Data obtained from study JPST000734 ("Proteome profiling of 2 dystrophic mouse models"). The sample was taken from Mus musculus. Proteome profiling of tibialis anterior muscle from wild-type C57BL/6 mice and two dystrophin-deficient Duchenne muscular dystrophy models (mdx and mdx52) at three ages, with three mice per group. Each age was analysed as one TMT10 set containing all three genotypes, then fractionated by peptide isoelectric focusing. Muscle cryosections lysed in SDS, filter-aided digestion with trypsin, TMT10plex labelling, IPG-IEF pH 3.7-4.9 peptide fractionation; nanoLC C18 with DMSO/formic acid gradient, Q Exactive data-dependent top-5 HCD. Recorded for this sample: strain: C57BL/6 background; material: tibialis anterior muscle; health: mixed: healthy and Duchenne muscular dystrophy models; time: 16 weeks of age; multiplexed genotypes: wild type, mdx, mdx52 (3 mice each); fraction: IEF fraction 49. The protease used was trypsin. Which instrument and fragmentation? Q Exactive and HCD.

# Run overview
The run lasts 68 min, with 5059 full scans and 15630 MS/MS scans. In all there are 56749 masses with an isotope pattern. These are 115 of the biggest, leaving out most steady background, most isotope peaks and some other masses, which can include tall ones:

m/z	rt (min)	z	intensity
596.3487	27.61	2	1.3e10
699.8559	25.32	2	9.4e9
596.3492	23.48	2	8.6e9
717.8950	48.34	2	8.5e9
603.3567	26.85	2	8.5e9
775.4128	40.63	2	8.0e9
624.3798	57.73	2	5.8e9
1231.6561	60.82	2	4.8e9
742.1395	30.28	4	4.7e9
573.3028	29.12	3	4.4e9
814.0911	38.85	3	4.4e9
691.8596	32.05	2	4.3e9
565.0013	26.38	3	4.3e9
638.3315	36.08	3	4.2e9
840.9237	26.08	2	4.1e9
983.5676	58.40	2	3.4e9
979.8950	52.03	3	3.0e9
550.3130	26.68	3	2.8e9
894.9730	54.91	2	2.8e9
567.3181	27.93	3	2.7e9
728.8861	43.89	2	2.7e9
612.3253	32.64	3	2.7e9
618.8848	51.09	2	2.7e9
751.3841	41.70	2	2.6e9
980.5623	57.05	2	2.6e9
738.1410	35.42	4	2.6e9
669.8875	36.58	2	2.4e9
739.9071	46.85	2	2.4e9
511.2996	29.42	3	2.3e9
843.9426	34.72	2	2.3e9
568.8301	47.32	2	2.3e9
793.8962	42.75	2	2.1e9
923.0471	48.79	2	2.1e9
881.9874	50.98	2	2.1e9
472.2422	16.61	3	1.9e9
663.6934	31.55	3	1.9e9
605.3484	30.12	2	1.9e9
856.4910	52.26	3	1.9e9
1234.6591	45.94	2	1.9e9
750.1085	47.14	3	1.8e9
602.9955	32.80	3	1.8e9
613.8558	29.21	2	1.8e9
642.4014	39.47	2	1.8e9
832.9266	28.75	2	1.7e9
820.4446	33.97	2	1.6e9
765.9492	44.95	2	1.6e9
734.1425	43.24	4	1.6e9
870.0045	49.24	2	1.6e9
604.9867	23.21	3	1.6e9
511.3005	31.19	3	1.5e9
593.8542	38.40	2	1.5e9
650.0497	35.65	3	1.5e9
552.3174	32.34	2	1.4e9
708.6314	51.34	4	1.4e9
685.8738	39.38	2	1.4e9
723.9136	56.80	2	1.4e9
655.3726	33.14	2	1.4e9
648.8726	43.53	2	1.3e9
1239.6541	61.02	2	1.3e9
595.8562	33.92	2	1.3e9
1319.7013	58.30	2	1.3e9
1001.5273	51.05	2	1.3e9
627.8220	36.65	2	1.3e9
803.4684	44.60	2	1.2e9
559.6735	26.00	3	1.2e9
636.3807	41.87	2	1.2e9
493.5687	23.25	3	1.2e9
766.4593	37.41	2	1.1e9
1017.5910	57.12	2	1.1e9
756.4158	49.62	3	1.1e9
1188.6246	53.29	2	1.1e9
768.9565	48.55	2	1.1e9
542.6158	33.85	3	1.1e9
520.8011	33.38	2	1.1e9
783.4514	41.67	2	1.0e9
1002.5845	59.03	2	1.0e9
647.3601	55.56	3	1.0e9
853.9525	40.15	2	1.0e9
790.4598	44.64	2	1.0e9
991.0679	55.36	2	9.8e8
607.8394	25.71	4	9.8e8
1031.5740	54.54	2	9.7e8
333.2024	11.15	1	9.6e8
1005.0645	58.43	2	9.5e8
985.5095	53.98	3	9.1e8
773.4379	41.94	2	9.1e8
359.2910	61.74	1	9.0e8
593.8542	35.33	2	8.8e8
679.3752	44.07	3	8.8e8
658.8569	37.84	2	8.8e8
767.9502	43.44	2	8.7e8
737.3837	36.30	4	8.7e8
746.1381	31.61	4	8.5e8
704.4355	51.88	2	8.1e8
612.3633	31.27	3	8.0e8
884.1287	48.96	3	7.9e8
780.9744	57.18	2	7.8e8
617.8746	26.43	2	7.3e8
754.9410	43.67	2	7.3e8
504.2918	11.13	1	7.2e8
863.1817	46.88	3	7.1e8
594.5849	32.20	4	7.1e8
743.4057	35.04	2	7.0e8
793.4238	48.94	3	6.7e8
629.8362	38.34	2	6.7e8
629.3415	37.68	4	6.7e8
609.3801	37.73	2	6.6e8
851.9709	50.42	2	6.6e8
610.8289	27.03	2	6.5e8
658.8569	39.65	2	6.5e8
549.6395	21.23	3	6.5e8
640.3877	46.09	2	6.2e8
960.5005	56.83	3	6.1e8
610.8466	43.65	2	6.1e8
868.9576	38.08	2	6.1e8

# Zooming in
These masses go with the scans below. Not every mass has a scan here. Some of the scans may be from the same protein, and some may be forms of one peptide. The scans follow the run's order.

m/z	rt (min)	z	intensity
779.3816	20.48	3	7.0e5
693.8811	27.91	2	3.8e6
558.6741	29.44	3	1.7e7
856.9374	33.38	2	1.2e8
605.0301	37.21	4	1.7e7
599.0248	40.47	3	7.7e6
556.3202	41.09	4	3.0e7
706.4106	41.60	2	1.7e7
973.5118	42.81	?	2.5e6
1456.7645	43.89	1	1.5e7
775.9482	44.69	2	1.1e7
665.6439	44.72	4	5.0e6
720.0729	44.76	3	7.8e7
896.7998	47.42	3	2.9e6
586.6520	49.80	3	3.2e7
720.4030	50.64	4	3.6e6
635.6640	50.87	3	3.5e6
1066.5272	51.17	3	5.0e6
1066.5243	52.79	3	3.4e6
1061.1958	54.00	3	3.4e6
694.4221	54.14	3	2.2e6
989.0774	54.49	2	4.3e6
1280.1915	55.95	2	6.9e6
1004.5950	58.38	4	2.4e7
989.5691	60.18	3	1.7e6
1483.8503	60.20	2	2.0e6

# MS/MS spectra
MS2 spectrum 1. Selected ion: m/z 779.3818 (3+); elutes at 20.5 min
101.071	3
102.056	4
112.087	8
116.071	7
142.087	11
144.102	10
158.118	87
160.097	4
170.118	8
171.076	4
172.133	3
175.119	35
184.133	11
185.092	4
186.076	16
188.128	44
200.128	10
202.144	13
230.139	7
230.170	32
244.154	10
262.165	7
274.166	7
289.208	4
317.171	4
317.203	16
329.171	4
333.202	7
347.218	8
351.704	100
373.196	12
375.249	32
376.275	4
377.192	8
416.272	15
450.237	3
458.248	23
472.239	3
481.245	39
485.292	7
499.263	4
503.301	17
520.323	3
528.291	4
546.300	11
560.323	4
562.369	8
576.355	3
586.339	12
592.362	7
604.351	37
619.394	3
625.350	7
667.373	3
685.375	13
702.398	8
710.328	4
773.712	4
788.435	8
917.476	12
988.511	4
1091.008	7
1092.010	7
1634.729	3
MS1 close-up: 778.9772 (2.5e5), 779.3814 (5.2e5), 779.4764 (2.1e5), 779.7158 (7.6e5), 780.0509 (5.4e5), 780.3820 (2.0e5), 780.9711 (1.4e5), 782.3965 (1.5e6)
Sequence: [TMT6plex]-SVSTPSEAGSQDSGDGAVGSRR
Match probability: 0.90
Alternative assignments: nothing close
Assigned peaks:
101.071  imm. Q
102.056  imm. E
112.087  imm. R-NH3
175.119  y1+
185.092  PS internal
230.170  cleaved tag
289.208  a1+
317.203  b1+
351.704  y7++
416.272  b2+
458.248  y4-NH3+
472.239  y10-H2O++
481.245  y10++
485.292  b3-H2O+
503.301  b3+
576.355  a4+
586.339  b4-H2O+
604.351  b4+
685.375  y7-NH3+
702.398  y7+
710.328  y15++
773.712  p-NH3+++
788.435  b6+
917.476  b7+
988.511  b8+
1634.729  b15+

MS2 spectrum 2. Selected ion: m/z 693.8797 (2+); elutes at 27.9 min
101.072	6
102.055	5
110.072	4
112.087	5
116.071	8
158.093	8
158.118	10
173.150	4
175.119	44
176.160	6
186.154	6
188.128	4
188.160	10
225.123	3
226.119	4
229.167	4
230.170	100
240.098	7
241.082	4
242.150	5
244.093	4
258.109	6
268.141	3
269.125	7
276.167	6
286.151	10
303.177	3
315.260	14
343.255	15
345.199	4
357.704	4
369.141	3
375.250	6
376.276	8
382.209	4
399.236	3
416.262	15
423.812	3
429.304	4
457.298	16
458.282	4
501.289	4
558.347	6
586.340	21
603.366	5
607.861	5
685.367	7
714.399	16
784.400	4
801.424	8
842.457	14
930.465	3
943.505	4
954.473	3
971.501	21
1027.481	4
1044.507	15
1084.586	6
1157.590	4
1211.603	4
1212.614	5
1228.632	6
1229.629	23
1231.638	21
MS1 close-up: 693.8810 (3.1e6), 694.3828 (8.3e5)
Sequence: [TMT6plex]-LNEQQELQR
Match probability: 0.99
Alternative assignments: nothing close
Assigned peaks:
101.072  imm. Q
102.055  imm. E
112.087  imm. R-NH3
158.093  y1-NH3+
175.119  y1+
230.170  cleaved tag
240.098  EQ-H2O internal
242.150  LQ internal
244.093  NE internal
258.109  EQ internal
286.151  y2-NH3+
303.177  y2+
315.260  a1+
343.255  b1+
399.236  y3-NH3+
416.262  y3+
429.304  a2+
457.298  b2+
558.347  a3+
586.340  b3+
685.367  p-NH3++
714.399  b4+
784.400  y6-NH3+
801.424  y6+
842.457  b5+
930.465  y7+
943.505  a6+
954.473  b6-NH3+
971.501  b6+
1027.481  y8-NH3+
1044.507  y8+
1084.586  b7+

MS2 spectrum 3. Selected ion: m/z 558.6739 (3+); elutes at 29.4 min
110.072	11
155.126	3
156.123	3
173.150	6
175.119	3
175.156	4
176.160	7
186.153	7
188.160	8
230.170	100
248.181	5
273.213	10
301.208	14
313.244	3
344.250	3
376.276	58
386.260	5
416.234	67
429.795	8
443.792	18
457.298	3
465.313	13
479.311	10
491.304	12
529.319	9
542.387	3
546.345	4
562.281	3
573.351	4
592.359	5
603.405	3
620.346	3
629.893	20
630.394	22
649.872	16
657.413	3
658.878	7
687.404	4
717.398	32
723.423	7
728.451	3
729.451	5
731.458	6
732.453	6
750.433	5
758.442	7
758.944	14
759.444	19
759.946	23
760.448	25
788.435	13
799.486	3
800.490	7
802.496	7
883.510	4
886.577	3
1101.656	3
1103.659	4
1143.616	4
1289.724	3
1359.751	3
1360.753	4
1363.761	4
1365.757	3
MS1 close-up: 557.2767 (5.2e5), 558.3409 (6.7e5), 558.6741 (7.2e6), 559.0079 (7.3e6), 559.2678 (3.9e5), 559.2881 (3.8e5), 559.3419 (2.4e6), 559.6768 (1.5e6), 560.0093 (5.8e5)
Sequence: [TMT6plex]-ADIK[TMT6plex]APEDK[TMT6plex]
Match probability: 0.99
Alternative assignments: nothing close
Assigned peaks:
230.170  cleaved tag
273.213  a1+
301.208  b1+
376.276  y1+
416.234  b2+
443.792  b4++
479.311  b5++
491.304  y2+
529.319  b3+
542.387  IK[TMT6plex]A internal
573.351  y6++
592.359  b7++
620.346  y3+
629.893  y7++
630.394  y7++ iso1
649.872  b8++
657.413  DIK[TMT6plex]A internal
687.404  y8++
717.398  y4+
788.435  y5+
886.577  b4+

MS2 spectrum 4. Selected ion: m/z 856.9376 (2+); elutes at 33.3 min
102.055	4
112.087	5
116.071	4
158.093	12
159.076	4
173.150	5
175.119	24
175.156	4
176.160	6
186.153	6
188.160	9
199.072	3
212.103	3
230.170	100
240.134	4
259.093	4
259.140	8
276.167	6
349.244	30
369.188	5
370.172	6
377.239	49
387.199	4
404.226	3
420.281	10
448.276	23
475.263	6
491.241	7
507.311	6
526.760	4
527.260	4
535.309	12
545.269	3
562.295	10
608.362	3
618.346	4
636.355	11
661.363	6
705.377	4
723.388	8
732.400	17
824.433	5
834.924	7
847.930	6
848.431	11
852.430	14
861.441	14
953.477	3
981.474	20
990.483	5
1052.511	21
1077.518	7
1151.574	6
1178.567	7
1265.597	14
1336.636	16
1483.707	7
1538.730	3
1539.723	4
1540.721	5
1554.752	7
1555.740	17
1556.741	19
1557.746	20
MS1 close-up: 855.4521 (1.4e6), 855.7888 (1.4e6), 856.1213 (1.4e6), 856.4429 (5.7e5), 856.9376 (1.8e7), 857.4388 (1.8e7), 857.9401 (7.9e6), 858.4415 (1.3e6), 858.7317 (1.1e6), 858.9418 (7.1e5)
Sequence: [TMT6plex]-FASTSEEAVSAQTR
Match probability: 0.99
Alternative assignments: nothing close
Assigned peaks:
102.055  imm. E
112.087  imm. R-NH3
158.093  y1-NH3+
159.076  AS internal
175.119  y1+
230.170  cleaved tag
259.093  EE internal
259.140  y2-NH3+
276.167  y2+
349.244  a1+
377.239  b1+
387.199  y3-NH3+
404.226  y3+
420.281  a2+
448.276  b2+
475.263  y4+
507.311  a3+
535.309  b3+
545.269  y5-NH3+
562.295  y5+
608.362  a4+
618.346  b4-H2O+
636.355  b4+
661.363  y6+
705.377  b5-H2O+
723.388  b5+
732.400  y7+
824.433  a6+
847.930  p-H2O++
848.431  p-NH3++
852.430  b6+
861.441  y8+
953.477  a7+
981.474  b7+
990.483  y9+
1052.511  b8+
1077.518  y10+
1151.574  b9+
1178.567  y11+
1265.597  y12+
1336.636  y13+

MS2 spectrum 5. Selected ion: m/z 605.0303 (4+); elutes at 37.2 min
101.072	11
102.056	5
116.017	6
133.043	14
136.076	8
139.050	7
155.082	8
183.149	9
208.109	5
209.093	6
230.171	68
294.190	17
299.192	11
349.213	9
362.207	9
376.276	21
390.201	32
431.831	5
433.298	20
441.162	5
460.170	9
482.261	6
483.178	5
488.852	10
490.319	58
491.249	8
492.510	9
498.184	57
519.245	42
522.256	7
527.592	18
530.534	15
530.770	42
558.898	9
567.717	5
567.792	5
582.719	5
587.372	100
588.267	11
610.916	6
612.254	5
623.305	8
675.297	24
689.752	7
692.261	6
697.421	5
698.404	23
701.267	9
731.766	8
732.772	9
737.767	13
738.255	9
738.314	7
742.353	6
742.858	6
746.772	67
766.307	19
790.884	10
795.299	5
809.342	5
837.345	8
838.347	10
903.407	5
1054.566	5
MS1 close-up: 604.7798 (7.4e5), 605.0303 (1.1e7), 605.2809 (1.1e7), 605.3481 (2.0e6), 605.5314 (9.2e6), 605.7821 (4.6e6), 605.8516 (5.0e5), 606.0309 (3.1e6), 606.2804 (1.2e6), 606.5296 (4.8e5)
Sequence: not identified

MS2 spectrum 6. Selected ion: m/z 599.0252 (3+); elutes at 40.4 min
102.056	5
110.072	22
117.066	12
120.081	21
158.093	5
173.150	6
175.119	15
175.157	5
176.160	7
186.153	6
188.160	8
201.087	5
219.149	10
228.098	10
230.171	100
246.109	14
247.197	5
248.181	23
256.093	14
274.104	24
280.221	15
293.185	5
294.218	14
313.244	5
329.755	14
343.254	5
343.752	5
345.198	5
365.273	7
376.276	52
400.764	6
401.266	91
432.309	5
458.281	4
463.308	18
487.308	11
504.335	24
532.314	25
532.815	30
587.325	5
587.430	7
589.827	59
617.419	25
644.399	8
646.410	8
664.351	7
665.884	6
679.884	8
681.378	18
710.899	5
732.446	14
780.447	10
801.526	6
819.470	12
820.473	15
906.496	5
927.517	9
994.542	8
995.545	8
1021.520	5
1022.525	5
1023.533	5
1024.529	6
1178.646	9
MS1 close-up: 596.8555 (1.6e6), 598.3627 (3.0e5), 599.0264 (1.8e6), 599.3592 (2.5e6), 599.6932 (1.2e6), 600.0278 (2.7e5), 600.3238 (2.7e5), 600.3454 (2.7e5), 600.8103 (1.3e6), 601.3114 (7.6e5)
Sequence: [TMT6plex]-K[TMT6plex]VDFDDIQK[TMT6plex]
Match probability: 0.99
Alternative assignments: nothing close
Assigned peaks:
120.081  imm. F
230.171  cleaved tag
294.218  b1++
343.752  b2++
376.276  y1+
401.266  b3++
487.308  y2-NH3+
504.335  y2+
532.314  b5++
532.815  b5++ iso1
587.430  b1+
589.827  b6++
617.419  y3+
732.446  y4+
801.526  b3+
994.542  y6+
995.545  y6+ iso1
1178.646  b6+

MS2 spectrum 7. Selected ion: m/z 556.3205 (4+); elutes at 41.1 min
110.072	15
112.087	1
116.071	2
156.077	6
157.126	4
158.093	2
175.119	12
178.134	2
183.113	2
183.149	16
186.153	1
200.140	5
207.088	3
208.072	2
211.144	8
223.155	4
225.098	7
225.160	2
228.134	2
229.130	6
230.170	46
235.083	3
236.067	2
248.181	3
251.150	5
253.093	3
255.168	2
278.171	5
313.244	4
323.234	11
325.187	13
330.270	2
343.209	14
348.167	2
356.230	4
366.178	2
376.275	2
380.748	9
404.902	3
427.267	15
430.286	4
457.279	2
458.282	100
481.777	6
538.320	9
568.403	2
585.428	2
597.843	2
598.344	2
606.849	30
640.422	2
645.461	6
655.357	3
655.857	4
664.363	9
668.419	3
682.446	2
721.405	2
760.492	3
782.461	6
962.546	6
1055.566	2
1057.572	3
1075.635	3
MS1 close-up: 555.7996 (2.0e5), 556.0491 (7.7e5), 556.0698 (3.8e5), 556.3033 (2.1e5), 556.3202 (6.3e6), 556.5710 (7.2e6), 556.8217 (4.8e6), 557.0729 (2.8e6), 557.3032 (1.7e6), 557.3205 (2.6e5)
Sequence: [TMT6plex]-K[Succinyl]PLNIDHLSDDK[TMT6plex]LR
Match probability: 0.90
Alternative assignments: nothing close
Assigned peaks:
110.072  imm. H
112.087  imm. R-NH3
158.093  y1-NH3+
175.119  y1+
183.149  PL-CO internal
200.140  LN-CO internal
211.144  PL internal
223.155  HL-CO internal
225.098  DH-CO internal
228.134  LN internal
230.170  cleaved tag
251.150  HL internal
253.093  DH internal
278.171  b2++
323.234  y3++
325.187  PLN internal
366.178  IDH internal
380.748  y4++
404.902  y8+++
430.286  a1+
458.282  b1+
481.777  y6++
538.320  y7++
597.843  y8-H2O++
598.344  y8-H2O++ iso1
606.849  y8++
640.422  a3+
645.461  y3+
655.357  y9-H2O++
655.857  y9-H2O++ iso1
664.363  y9++
668.419  b3+
760.492  y4+
782.461  b4+
962.546  y6+
1075.635  y7+

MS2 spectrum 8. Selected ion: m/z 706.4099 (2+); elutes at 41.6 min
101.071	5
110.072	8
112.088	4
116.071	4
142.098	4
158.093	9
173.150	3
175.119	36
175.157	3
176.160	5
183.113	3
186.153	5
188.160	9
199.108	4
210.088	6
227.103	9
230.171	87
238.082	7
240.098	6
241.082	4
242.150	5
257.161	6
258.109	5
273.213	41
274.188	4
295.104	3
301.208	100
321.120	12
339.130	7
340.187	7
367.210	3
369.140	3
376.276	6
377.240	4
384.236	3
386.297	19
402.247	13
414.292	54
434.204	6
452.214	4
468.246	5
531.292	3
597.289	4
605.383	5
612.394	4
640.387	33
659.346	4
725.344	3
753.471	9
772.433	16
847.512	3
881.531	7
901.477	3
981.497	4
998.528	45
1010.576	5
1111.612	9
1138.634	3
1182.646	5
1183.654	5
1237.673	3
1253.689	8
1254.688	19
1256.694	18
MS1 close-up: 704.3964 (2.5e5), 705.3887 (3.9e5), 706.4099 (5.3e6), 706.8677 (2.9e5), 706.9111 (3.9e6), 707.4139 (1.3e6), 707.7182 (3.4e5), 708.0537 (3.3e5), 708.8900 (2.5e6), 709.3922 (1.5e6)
Sequence: [TMT6plex]-ALPELQEQVR
Match probability: 0.99
Alternative assignments: nothing close
Assigned peaks:
101.071  imm. Q
112.088  imm. R-NH3
158.093  y1-NH3+
175.119  y1+
199.108  PE-CO internal
227.103  PE internal
230.171  cleaved tag
240.098  QE-H2O internal
242.150  LQ internal
257.161  y2-NH3+
258.109  QE internal
273.213  a1+
274.188  y2+
301.208  b1+
340.187  LPE internal
384.236  y3-H2O+
386.297  a2+
402.247  y3+
414.292  b2+
468.246  PELQ internal
531.292  y4+
597.289  PELQE internal
612.394  a4+
640.387  b4+
659.346  y5+
725.344  PELQEQ internal
753.471  b5+
772.433  y6+
881.531  b6+
901.477  y7+
981.497  y8-NH3+
998.528  y8+
1010.576  b7+
1111.612  y9+
1138.634  b8+

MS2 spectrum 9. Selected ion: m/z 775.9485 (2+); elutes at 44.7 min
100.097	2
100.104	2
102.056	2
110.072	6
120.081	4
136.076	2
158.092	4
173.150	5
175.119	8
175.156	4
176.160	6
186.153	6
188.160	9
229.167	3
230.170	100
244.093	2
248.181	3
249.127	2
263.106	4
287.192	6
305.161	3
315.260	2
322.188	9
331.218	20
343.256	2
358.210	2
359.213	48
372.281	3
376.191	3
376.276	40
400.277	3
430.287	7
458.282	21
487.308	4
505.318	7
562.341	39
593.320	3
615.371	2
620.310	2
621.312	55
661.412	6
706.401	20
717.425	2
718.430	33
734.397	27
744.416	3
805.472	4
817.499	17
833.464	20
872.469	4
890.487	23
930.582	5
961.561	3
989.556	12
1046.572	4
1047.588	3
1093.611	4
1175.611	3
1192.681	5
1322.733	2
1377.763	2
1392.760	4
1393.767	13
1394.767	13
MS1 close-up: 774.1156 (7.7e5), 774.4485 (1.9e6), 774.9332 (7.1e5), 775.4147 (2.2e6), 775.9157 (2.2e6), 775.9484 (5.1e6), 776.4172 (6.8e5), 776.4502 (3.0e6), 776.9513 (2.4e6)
Sequence: [TMT6plex]-EVM[Dioxidation]IVGVGEK[TMT6plex]
Match probability: 0.90
Alternative assignments: nothing close
Assigned peaks:
102.056  imm. E
230.170  cleaved tag
263.106  VM[Dioxidation] internal
331.218  a1+
359.213  b1+
376.191  VM[Dioxidation]I internal
376.276  y1+
430.287  a2+
458.282  b2+
487.308  y2-H2O+
505.318  y2+
562.341  y3+
593.320  a3+
621.312  b3+
661.412  y4+
706.401  a4+
718.430  y5+
734.397  b4+
805.472  a5+
817.499  y6+
833.464  b5+
872.469  b6-H2O+
890.487  b6+
930.582  y7+
961.561  a7+
989.556  b7+
1046.572  b8+
1093.611  y8+
1175.611  b9+
1192.681  y9+

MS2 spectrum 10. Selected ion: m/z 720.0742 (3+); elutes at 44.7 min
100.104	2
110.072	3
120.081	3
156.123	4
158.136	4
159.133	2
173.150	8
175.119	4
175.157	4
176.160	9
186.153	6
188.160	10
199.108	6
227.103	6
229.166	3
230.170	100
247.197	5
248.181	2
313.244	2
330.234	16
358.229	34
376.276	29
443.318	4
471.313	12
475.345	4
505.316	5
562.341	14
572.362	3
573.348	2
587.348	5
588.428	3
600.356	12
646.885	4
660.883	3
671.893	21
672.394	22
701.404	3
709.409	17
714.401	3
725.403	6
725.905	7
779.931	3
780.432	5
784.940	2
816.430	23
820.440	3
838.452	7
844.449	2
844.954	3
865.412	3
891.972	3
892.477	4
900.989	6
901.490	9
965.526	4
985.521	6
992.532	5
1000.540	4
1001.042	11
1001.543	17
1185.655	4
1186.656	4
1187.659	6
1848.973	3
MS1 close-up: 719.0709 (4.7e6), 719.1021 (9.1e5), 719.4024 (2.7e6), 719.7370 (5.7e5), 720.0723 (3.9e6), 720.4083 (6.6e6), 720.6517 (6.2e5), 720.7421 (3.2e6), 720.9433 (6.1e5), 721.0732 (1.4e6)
Sequence: [TMT6plex]-QLETDK[TMT6plex]FEFGEK[TMT6plex]
Match probability: 0.99
Alternative assignments: nothing close
Assigned peaks:
120.081  imm. F
230.170  cleaved tag
330.234  a1+
358.229  b1+
376.276  y1+
443.318  a2+
471.313  b2+
505.316  y2+
562.341  y3+
572.362  a3+
587.348  b6++
600.356  b3+
660.883  b7++
671.893  y7++
672.394  y7++ iso1
701.404  b4+
709.409  y4+
714.401  p-NH3+++
725.403  b8++
725.905  b8++ iso1
779.931  y9++
780.432  y9++ iso1
816.430  b5+
820.440  y5-H2O+
838.452  y5+
844.449  y10++
844.954  y10++ iso1
891.972  b11++
892.477  y11-NH3++
900.989  y11++
901.490  y11++ iso1
985.521  y6+

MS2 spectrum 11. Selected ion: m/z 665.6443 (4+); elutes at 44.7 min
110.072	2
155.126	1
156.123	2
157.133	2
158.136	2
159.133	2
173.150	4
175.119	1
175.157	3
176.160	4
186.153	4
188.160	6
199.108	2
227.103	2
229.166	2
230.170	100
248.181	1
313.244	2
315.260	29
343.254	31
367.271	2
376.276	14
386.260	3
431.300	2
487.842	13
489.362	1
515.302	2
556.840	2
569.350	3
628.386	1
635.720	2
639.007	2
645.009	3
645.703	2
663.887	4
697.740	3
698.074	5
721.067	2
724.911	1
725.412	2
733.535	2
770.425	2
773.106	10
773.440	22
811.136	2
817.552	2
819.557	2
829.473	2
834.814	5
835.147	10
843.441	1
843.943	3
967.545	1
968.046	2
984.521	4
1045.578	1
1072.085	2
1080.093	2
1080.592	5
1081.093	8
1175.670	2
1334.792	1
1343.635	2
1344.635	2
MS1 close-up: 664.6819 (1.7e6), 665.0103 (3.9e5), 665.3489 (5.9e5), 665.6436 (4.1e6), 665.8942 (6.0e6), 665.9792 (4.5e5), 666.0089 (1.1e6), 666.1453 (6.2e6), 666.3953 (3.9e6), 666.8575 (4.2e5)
Sequence: [TMT6plex]-IPEGEK[TMT6plex]VDFD[Dehydrated]DIQK[TMT6plex]K[TMT6plex]
Match probability: 0.40
Alternative assignments: [TMT6plex]-IPEGEK[TMT6plex]VDFDD[Dehydrated]IQK[TMT6plex]K[TMT6plex], probability 0.40
Too few site-determining ions to place the modification firmly.
Assigned peaks (best match):
230.170  cleaved tag
315.260  a1+
343.254  b1+
367.271  y2++
376.276  y1+
431.300  y3++
487.842  y4++
556.840  b6++
569.350  b3+
635.720  y10+++
663.887  b8++
697.740  y12+++
698.074  y12+++ iso1
724.911  y8++
725.412  y8++ iso1
733.535  y2+
770.425  PEGEK[TMT6plex] internal
773.106  y14+++
773.440  y14+++ iso1
843.441  b11++

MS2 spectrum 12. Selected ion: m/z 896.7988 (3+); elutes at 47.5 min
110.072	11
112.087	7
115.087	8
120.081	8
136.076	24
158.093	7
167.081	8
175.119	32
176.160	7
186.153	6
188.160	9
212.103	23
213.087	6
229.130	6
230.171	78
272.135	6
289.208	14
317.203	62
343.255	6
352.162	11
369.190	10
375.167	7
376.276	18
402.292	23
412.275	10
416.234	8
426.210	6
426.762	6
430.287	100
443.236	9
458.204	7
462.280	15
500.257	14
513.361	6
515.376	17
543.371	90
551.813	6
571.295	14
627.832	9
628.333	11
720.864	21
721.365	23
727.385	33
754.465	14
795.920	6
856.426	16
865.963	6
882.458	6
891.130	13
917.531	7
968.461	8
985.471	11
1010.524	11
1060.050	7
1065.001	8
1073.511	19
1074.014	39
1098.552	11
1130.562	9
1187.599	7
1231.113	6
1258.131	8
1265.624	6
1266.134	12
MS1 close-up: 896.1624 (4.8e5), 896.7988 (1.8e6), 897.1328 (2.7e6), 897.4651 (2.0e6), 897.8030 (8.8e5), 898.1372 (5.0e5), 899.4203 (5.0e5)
Sequence: [TMT6plex]-SLLPNYTTEGERLEEGVAGGPNR
Match probability: 0.99
Alternative assignments: nothing close
Assigned peaks:
112.087  imm. R-NH3
136.076  imm. Y
158.093  y1-NH3+
175.119  y1+
212.103  PN internal
230.171  cleaved tag
272.135  y2-NH3+
289.208  a1+
317.203  b1+
369.190  y3-NH3+
375.167  PNY internal
402.292  a2+
412.275  b2-H2O+
426.210  y4-NH3+
430.287  b2+
443.236  y4+
500.257  y5+
515.376  a3+
543.371  b3+
571.295  y6+
627.832  y12++
628.333  y12++ iso1
720.864  y14++
721.365  y14++ iso1
727.385  y8+
754.465  b5+
795.920  b12++
856.426  y9+
891.130  p-NH3+++
917.531  b6+
985.471  y10+
1065.001  y20-NH3++
1073.511  y20++
1074.014  y20++ iso1
1098.552  y11+

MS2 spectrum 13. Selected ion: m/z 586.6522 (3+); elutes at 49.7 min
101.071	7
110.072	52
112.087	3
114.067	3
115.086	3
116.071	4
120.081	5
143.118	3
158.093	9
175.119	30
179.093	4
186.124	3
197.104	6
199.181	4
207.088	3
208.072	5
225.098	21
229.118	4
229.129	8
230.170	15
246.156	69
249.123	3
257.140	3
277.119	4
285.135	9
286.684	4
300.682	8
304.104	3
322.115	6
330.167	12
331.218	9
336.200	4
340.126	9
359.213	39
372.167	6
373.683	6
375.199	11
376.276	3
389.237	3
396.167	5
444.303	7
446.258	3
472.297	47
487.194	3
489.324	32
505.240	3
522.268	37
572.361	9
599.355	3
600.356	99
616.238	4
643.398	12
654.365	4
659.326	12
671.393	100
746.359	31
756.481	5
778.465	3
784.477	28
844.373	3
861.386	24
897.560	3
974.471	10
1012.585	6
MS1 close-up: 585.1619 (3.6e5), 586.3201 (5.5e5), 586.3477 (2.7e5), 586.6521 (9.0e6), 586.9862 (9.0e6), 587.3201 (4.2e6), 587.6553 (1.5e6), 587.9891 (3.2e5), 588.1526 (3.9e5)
Sequence: [TMT6plex]-ELQALIDSHFEAR
Match probability: 0.99
Alternative assignments: nothing close
Assigned peaks:
101.071  imm. Q
110.072  imm. H
112.087  imm. R-NH3
120.081  imm. F
158.093  y1-NH3+
175.119  y1+
197.104  SH-CO internal
207.088  SH-H2O internal
225.098  SH internal
229.118  ID internal
229.129  y2-NH3+
230.170  cleaved tag
246.156  y2+
249.123  FE-CO internal
257.140  HF-CO internal
277.119  FE internal
285.135  HF internal
322.115  DSH-H2O internal
330.167  y5++
331.218  a1+
340.126  DSH internal
359.213  b1+
372.167  SHF internal
373.683  y6++
375.199  y3+
444.303  a2+
472.297  b2+
487.194  DSHF internal
505.240  y4-NH3+
522.268  y4+
572.361  a3+
600.356  b3+
643.398  a4+
654.365  b4-NH3+
659.326  y5+
671.393  b4+
746.359  y6+
756.481  a5+
784.477  b5+
861.386  y7+
897.560  b6+
974.471  y8+
1012.585  b7+

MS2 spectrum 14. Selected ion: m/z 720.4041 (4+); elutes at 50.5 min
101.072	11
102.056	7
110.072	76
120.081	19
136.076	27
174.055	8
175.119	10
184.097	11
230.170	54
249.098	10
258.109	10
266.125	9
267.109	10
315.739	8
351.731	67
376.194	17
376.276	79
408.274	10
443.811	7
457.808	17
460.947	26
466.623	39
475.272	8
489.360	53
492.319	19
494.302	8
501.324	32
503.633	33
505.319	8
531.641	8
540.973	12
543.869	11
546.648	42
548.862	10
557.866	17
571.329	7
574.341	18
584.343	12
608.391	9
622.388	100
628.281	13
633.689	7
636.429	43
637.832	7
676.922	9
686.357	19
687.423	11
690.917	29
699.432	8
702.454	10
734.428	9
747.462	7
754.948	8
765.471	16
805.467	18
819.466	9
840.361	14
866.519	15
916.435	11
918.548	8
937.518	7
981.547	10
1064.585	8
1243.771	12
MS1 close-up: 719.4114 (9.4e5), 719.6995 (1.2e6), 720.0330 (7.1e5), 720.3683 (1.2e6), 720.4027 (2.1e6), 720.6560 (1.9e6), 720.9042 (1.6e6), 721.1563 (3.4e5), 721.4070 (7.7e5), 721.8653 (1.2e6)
Sequence: [TMT6plex]-K[TMT6plex]DLVSIEHQELM[Oxidation]DTEFLK[TMT6plex]
Match probability: 0.99
Alternative assignments: nothing close
Assigned peaks:
101.072  imm. Q
102.056  imm. E
110.072  imm. H
120.081  imm. F
230.170  cleaved tag
249.098  EH-H2O internal
258.109  QE internal
266.125  HQ internal
267.109  EH internal
351.731  b2++
376.276  y1+
408.274  b3++
457.808  b4++
460.947  b8+++
489.360  y2+
492.319  b5-H2O++
501.324  b5++
503.633  b9+++
546.648  b10+++
548.862  b6-H2O++
557.866  b6++
584.343  b11+++
622.388  b7++
636.429  y3+
690.917  b8++
702.454  b2+
747.462  y4-H2O+
754.948  b9++
765.471  y4+
819.466  b10++
866.519  y5+
981.547  y6+
1064.585  y7-CH4SO+
1243.771  b7+

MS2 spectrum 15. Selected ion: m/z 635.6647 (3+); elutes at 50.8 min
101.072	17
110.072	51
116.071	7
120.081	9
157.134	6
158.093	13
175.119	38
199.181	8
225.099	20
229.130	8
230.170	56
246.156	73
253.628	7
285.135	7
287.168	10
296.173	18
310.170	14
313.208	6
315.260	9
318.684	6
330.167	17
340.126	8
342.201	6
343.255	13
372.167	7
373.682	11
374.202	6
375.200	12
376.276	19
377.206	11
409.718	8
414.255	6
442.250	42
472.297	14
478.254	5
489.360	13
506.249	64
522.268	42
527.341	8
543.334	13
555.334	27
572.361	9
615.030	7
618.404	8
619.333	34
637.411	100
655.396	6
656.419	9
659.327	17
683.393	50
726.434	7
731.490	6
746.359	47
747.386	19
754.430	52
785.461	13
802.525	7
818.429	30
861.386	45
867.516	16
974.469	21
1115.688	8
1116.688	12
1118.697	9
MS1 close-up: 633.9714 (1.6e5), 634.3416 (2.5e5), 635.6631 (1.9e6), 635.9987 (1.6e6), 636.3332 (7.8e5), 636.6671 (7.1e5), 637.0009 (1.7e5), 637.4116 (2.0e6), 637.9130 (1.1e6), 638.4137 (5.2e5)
Against scan 13, this peptide measures about 147.04 Da heavier. The peaks in common include that scan's y3+, y4+, y5+, y5++, y6+, y6++, y7+ and y8+. Moved by the same mass: that scan's b1+ to 506.249 (b2+ here), b2+ to 619.333 (b3+ here), b3+ to 747.386 (b4+ here), b4+ to 818.429 (b5+ here).
Sequence: [TMT6plex]-M[Oxidation]ELQALIDSHFEAR
Match probability: 0.99
Alternative assignments: nothing close
Assigned peaks:
101.072  imm. Q
110.072  imm. H
120.081  imm. F
158.093  y1-NH3+
175.119  y1+
225.099  SH internal
229.130  y2-NH3+
230.170  cleaved tag
246.156  y2+
285.135  HF internal
330.167  y5++
340.126  DSH internal
342.201  LID internal
372.167  SHF internal
373.682  y6++
375.200  y3+
377.206  b1+
442.250  b2-CH4SO+
478.254  a2+
506.249  b2+
522.268  y4+
555.334  b3-CH4SO+
619.333  b3+
659.327  y5+
683.393  b4-CH4SO+
746.359  y6+
747.386  b4+
754.430  b5-CH4SO+
818.429  b5+
861.386  y7+
867.516  b6-CH4SO+
974.469  y8+

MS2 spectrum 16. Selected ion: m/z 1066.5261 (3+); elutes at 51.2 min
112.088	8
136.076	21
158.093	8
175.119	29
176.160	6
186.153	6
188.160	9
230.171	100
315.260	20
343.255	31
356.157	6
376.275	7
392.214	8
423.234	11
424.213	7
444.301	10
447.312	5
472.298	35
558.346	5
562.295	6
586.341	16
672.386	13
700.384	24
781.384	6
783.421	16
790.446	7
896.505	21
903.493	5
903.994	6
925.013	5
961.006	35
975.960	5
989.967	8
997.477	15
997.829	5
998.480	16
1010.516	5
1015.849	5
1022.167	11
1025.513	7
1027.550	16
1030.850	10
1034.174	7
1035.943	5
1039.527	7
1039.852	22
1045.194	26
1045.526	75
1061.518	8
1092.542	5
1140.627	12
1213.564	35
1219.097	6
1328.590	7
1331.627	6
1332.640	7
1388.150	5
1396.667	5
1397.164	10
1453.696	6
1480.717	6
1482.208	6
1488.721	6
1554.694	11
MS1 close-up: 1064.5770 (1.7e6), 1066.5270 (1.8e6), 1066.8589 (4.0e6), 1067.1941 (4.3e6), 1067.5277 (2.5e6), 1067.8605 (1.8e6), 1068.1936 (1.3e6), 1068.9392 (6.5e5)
Sequence: [TMT6plex]-LENNM[Oxidation]LMLPSVRPEDAGTYVC[Carbamidomethyl]TATNR
Match probability: 0.80
Alternative assignments: [TMT6plex]-LENNMLM[Oxidation]LPSVRPEDAGTYVC[Carbamidomethyl]TATNR, probability 0.10
Too few site-determining ions to place the modification firmly.
Assigned peaks (best match):
112.088  imm. R-NH3
136.076  imm. Y
158.093  y1-NH3+
175.119  y1+
230.171  cleaved tag
315.260  a1+
343.255  b1+
444.301  a2+
472.298  b2+
558.346  a3+
562.295  y5+
586.341  b3+
672.386  a4+
700.384  b4+
783.421  b5-CH4SO+
896.505  b6-CH4SO+
997.477  y18++
1027.550  b7-CH4SO+
1045.194  p-CH4SO+++
1045.526  p-CH4SO+++ iso1
1140.627  b8-CH4SO+
1213.564  y11+
1328.590  y12+
1554.694  y14+

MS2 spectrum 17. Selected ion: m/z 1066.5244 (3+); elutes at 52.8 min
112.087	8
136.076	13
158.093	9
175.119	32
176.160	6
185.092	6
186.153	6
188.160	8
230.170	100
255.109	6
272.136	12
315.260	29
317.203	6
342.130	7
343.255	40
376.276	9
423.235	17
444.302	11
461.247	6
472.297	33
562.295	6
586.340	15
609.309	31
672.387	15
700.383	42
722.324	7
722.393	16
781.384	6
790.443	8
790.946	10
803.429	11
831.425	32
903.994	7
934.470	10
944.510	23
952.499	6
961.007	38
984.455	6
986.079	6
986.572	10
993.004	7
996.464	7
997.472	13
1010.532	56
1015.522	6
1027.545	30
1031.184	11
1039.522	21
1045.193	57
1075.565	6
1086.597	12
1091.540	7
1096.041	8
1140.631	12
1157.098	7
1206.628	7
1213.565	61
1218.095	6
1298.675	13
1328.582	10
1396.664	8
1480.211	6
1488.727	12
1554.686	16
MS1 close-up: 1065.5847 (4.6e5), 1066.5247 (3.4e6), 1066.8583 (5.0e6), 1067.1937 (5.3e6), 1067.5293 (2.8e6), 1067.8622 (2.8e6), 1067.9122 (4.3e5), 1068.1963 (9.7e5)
Sequence: [TMT6plex]-LENNMLM[Oxidation]LPSVRPEDAGTYVC[Carbamidomethyl]TATNR
Match probability: 0.99
Alternative assignments: nothing close
Assigned peaks:
112.087  imm. R-NH3
136.076  imm. Y
158.093  y1-NH3+
175.119  y1+
185.092  PS internal
230.170  cleaved tag
272.136  y2-NH3+
315.260  a1+
342.130  PED internal
343.255  b1+
444.302  a2+
461.247  y4+
472.297  b2+
562.295  y5+
586.340  b3+
672.387  a4+
700.383  b4+
722.324  y6+
803.429  a5+
831.425  b5+
944.510  b6+
984.455  y8+
993.004  b15++
997.472  y18++
1027.545  b7-CH4SO+
1045.193  p-CH4SO+++
1091.540  b7+
1140.631  b8-CH4SO+
1213.565  y11+
1328.582  y12+
1554.686  y14+

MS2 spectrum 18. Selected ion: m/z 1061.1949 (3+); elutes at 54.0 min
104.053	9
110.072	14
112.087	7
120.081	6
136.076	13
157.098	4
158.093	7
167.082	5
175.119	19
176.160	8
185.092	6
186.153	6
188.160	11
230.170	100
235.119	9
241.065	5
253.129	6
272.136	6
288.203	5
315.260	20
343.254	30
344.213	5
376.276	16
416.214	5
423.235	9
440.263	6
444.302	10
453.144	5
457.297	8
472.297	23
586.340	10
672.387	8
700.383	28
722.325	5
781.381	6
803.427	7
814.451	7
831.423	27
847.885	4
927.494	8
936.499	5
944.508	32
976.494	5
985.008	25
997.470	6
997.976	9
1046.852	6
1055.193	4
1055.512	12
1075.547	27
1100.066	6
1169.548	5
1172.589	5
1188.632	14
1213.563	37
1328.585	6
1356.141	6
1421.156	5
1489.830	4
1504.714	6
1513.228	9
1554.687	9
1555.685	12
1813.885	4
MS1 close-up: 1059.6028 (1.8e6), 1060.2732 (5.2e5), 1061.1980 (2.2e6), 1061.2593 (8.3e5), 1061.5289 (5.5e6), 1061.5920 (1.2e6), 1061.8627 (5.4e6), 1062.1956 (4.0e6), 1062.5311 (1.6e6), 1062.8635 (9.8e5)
Compared with scan 17, the neutral mass is about 15.99 Da lighter. The peaks in common include scan 17's b5+, b6+, y1+, y6+, y11+, y12+, y14+ and y18++. Moved by the same mass, divided by the ion's charge: scan 17's b7+ to 1075.547, b15++ to 985.008.
Sequence: [TMT6plex]-LENNMLMLPSVRPEDAGTYVC[Carbamidomethyl]TATNR
Match probability: 0.99
Alternative assignments: nothing close
Assigned peaks:
104.053  imm. M
112.087  imm. R-NH3
136.076  imm. Y
157.098  PS-CO internal
158.093  y1-NH3+
167.082  PS-H2O internal
175.119  y1+
185.092  PS internal
230.170  cleaved tag
272.136  y2-NH3+
315.260  a1+
343.254  b1+
440.263  PSVR internal
444.302  a2+
472.297  b2+
586.340  b3+
672.387  a4+
700.383  b4+
722.325  y6+
803.427  a5+
814.451  b12++
831.423  b5+
927.494  b14++
944.508  b6+
976.494  b15-NH3++
985.008  b15++
997.470  y18++
997.976  y18++ iso1
1055.193  p-H2O+++
1055.512  p-NH3+++
1075.547  b7+
1172.589  b19-NH3++
1188.632  b8+
1213.563  y11+
1328.585  y12+
1554.687  y14+
1555.685  y14+ iso1

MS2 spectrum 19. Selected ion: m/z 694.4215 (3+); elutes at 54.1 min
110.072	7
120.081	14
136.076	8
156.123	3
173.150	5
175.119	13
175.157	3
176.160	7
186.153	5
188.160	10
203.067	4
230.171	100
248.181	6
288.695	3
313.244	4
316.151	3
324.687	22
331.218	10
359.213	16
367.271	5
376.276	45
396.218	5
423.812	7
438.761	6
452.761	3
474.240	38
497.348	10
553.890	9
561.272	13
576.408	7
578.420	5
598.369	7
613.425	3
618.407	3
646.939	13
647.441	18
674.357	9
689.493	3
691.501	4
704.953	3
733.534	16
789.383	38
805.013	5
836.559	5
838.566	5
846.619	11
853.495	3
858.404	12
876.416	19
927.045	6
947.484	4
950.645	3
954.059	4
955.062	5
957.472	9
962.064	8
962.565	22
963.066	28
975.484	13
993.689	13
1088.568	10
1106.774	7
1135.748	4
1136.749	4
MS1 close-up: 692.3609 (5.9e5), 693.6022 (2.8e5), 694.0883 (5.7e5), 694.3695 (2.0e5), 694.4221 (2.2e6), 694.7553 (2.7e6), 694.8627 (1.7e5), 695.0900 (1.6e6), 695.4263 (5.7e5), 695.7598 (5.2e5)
Sequence: [TMT6plex]-EDSLDSVLFLK[TMT6plex]K[TMT6plex]
Match probability: 0.99
Alternative assignments: nothing close
Assigned peaks:
120.081  imm. F
203.067  DS internal
230.171  cleaved tag
316.151  DSL internal
331.218  a1+
359.213  b1+
367.271  y2++
376.276  y1+
423.812  y3++
474.240  b2+
497.348  y4++
553.890  y5++
561.272  b3+
646.939  y7++
647.441  y7++ iso1
674.357  b4+
733.534  y2+
789.383  b5+
846.619  y3+
853.495  b11++
858.404  b6-H2O+
876.416  b6+
947.484  a7+
957.472  b7-H2O+
975.484  b7+
993.689  y4+
1088.568  b8+
1106.774  y5+

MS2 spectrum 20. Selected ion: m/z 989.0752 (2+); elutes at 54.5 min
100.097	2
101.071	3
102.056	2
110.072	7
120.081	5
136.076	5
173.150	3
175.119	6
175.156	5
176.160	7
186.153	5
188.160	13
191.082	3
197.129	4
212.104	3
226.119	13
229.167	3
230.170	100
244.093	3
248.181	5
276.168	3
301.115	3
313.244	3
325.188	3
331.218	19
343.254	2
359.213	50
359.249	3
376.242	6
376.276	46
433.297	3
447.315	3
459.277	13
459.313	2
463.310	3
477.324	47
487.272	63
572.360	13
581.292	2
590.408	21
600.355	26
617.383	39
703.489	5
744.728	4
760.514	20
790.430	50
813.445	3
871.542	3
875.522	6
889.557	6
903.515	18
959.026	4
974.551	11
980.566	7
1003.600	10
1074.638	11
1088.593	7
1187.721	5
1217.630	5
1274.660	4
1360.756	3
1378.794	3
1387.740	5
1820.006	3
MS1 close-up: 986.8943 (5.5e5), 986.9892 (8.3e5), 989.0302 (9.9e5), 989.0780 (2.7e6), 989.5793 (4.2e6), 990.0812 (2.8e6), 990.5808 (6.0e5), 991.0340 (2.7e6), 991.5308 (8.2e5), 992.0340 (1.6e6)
Sequence: [TMT6plex]-EQLW[Trp->Kynurenin]LANEGLITK[TMT6plex]
Match probability: 0.90
Alternative assignments: nothing close
Assigned peaks:
101.071  imm. Q
102.056  imm. E
230.170  cleaved tag
244.093  NE internal
301.115  NEG internal
331.218  a1+
359.213  b1+
359.249  y1-NH3+
376.276  y1+
459.277  a2+
459.313  y2-H2O+
477.324  y2+
487.272  b2+
572.360  a3+
590.408  y3+
600.355  b3+
703.489  y4+
760.514  y5+
790.430  b4+
871.542  y6-H2O+
875.522  a5+
889.557  y6+
903.515  b5+
974.551  b6+
980.566  p-NH3++
1003.600  y7+
1074.638  y8+
1088.593  b7+
1187.721  y9+
1217.630  b8+
1274.660  b9+
1360.756  y10-NH3+
1387.740  b10+

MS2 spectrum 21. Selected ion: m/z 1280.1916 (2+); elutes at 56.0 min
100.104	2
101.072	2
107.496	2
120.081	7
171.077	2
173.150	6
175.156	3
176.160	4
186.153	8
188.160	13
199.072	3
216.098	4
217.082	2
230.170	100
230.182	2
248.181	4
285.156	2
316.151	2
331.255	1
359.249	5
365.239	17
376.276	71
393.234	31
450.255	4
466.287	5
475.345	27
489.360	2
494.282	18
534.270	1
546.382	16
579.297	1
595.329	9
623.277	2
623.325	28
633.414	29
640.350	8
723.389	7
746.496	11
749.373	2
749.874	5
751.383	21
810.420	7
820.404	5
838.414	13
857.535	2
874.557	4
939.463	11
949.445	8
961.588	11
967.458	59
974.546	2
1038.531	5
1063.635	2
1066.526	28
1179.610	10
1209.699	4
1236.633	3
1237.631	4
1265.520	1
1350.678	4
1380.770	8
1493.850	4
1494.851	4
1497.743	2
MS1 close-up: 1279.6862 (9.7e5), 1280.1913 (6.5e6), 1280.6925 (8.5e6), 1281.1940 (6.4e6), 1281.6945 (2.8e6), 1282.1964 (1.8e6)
Sequence: [TMT6plex]-YTEQSEVIGNFTSQLSAVK[TMT6plex]
Match probability: 0.99
Alternative assignments: nothing close
Assigned peaks:
101.072  imm. Q
120.081  imm. F
199.072  SE-H2O internal
216.098  QS internal
217.082  SE internal
230.170  cleaved tag
285.156  IGN internal
316.151  SEV internal
359.249  y1-NH3+
365.239  a1+
376.276  y1+
393.234  b1+
466.287  a2+
475.345  y2+
494.282  b2+
546.382  y3+
595.329  a3+
623.325  b3+
633.414  y4+
723.389  a4+
746.496  y5+
751.383  b4+
810.420  a5+
820.404  b5-H2O+
838.414  b5+
857.535  y6-NH3+
874.557  y6+
939.463  a6+
949.445  b6-H2O+
961.588  y7+
967.458  b6+
1038.531  a7+
1066.526  b7+
1179.610  b8+
1209.699  y9+
1236.633  b9+
1237.631  b9+ iso1
1350.678  b10+
1380.770  y11+
1493.850  y12+
1494.851  y12+ iso1
1497.743  b11+

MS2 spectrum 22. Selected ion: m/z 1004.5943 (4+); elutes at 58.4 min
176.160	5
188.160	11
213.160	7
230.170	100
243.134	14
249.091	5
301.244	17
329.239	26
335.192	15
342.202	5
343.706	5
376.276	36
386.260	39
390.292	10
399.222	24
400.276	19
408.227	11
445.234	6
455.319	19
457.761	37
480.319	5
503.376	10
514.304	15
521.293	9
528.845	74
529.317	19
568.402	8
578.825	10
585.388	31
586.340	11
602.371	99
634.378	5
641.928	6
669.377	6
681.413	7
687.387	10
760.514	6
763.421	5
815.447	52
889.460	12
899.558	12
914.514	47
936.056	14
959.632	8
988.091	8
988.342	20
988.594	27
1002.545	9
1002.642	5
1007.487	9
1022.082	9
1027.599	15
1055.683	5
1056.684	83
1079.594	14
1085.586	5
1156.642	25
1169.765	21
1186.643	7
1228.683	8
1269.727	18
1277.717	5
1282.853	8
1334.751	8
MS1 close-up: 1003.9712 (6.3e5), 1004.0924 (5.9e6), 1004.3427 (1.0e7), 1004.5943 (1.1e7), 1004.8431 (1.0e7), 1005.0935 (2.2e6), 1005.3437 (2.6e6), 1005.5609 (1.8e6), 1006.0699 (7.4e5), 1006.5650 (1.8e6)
Sequence: [TMT6plex]-VAEGTQVLELPFK[TMT6plex]GDDITM[Oxidation]VLILPK[TMT6plex]PEK[TMT6plex] picked at isotope +2
Match probability: 0.99
Alternative assignments: nothing close
Assigned peaks:
213.160  VL internal
230.170  cleaved tag
243.134  LE internal
249.091  TM[Oxidation] internal
301.244  a1+
329.239  b1+
342.202  VLE internal
376.276  y1+
400.276  b2+
455.319  PK[TMT6plex] internal
480.319  y4++
528.845  y5++
529.317  b3+
568.402  LPK[TMT6plex] internal
585.388  y6++
586.340  b4+
602.371  y3+
641.928  y7++
669.377  b5-H2O+
681.413  PK[TMT6plex]PE internal
687.387  b5+
815.447  b6+
889.460  PFK[TMT6plex]GDD internal
914.514  b7+
936.056  b13++
959.632  y4+
988.091  p-CH4SO++++
988.342  p-CH4SO++++ iso1
988.594  p-CH4SO++++ iso2
1022.082  b15++
1027.599  b8+
1056.684  y5+
1079.594  b16++
1156.642  b9+
1169.765  y6+
1269.727  b10+
1282.853  y7+

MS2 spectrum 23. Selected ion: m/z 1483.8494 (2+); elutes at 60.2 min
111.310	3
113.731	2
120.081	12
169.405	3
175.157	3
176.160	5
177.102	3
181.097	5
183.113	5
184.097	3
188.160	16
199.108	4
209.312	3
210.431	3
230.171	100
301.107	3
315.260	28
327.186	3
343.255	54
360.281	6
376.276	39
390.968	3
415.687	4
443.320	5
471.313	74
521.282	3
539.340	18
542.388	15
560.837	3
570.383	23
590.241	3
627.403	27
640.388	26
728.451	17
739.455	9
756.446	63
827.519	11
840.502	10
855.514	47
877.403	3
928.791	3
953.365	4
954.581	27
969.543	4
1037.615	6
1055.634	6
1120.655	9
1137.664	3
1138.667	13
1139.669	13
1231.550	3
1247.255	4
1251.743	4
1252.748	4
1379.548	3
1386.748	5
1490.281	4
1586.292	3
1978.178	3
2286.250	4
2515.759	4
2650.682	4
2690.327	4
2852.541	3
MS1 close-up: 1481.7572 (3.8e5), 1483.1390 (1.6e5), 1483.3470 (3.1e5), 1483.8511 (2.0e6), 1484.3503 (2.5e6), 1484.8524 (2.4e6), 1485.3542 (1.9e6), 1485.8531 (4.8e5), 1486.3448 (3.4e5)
Sequence: [TMT6plex]-LQVGEVVTTIPTIGFNVETVTYK[TMT6plex]
Match probability: 0.99
Alternative assignments: nothing close
Assigned peaks:
120.081  imm. F
181.097  PT-H2O internal
199.108  PT internal
230.171  cleaved tag
315.260  a1+
343.255  b1+
376.276  y1+
443.320  a2+
471.313  b2+
539.340  y2+
542.388  a3+
570.383  b3+
627.403  b4+
640.388  y3+
728.451  a5+
739.455  y4+
756.446  b5+
827.519  a6+
840.502  y5+
855.514  b6+
954.581  b7+
969.543  y6+
1037.615  b8-H2O+
1055.634  b8+
1138.667  b9-H2O+
1139.669  b9-H2O+ iso1
1251.743  b10-H2O+
1252.748  b10-H2O+ iso1
1386.748  y10+

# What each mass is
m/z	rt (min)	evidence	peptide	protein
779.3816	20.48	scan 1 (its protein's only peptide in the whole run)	[TMT6plex]-SVSTPSEAGSQDSGDGAVGSRR	Dync1i2 (rests on one peptide)
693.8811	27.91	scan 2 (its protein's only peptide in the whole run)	[TMT6plex]-LNEQQELQR	Syne1 (rests on one peptide)
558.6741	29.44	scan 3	[TMT6plex]-ADIK[TMT6plex]APEDK[TMT6plex]	Atp5f1c
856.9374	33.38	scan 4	[TMT6plex]-FASTSEEAVSAQTR	Clip1
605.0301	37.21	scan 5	unknown	-
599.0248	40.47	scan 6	[TMT6plex]-K[TMT6plex]VDFDDIQK[TMT6plex]	Tnnt3
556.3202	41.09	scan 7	[TMT6plex]-K[Succinyl]PLNIDHLSDDK[TMT6plex]LR	Tnnt3
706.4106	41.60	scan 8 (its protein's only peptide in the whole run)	[TMT6plex]-ALPELQEQVR	Kank3 (rests on one peptide)
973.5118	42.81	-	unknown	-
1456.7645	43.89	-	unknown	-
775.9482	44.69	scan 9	[TMT6plex]-EVM[Dioxidation]IVGVGEK[TMT6plex]	Atp5f1c
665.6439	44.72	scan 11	[TMT6plex]-IPEGEK[TMT6plex]VDFD[Dehydrated]DIQK[TMT6plex]K[TMT6plex] (site uncertain)	Tnnt3
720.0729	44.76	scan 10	[TMT6plex]-QLETDK[TMT6plex]FEFGEK[TMT6plex]	Tnnt3
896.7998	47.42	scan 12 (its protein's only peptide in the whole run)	[TMT6plex]-SLLPNYTTEGERLEEGVAGGPNR	Tcf25 (rests on one peptide)
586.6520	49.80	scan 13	[TMT6plex]-ELQALIDSHFEAR	Tnnt3
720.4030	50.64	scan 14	[TMT6plex]-K[TMT6plex]DLVSIEHQELM[Oxidation]DTEFLK[TMT6plex]	Gvin1
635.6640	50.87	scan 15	[TMT6plex]-M[Oxidation]ELQALIDSHFEAR	Tnnt3
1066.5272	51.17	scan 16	[TMT6plex]-LENNM[Oxidation]LMLPSVRPEDAGTYVC[Carbamidomethyl]TATNR (site uncertain)	Hspg2
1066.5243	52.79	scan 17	[TMT6plex]-LENNMLM[Oxidation]LPSVRPEDAGTYVC[Carbamidomethyl]TATNR	Hspg2
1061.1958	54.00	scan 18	[TMT6plex]-LENNMLMLPSVRPEDAGTYVC[Carbamidomethyl]TATNR	Hspg2
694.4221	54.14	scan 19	[TMT6plex]-EDSLDSVLFLK[TMT6plex]K[TMT6plex]	Cul4a (or a close relative)
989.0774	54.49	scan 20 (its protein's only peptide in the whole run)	[TMT6plex]-EQLW[Trp->Kynurenin]LANEGLITK[TMT6plex]	Iqgap1 (rests on one peptide)
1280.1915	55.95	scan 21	[TMT6plex]-YTEQSEVIGNFTSQLSAVK[TMT6plex]	Clip1
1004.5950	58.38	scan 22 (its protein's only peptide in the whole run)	[TMT6plex]-VAEGTQVLELPFK[TMT6plex]GDDITM[Oxidation]VLILPK[TMT6plex]PEK[TMT6plex] picked at isotope +2	Serpinc1 (rests on one peptide)
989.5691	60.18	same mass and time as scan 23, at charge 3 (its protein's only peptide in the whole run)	[TMT6plex]-LQVGEVVTTIPTIGFNVETVTYK[TMT6plex]	Arl1 (rests on one peptide)
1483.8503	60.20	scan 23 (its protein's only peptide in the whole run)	[TMT6plex]-LQVGEVVTTIPTIGFNVETVTYK[TMT6plex]	Arl1 (rests on one peptide)

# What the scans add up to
- Scans 3 and 9: 2 peptides of ATP synthase F(1) complex subunit gamma, mitochondrial (Atp5f1c, Q91VR2). These scans cover residues 80-88 and 127-136 of its 298 residues.
- Scans 4 and 21: 2 peptides of CAP-Gly domain-containing linker protein 1 (Clip1, Q922J3). These scans cover residues 705-723 and 813-826 of its 1391 residues.
- Scans 6, 7, 10, 11, 13 and 15: 6 peptides of Troponin T, fast skeletal muscle (Tnnt3, Q9QZ47). These scans cover residues 62-76, 83-96, 198-211 and 223-234 of its 272 residues.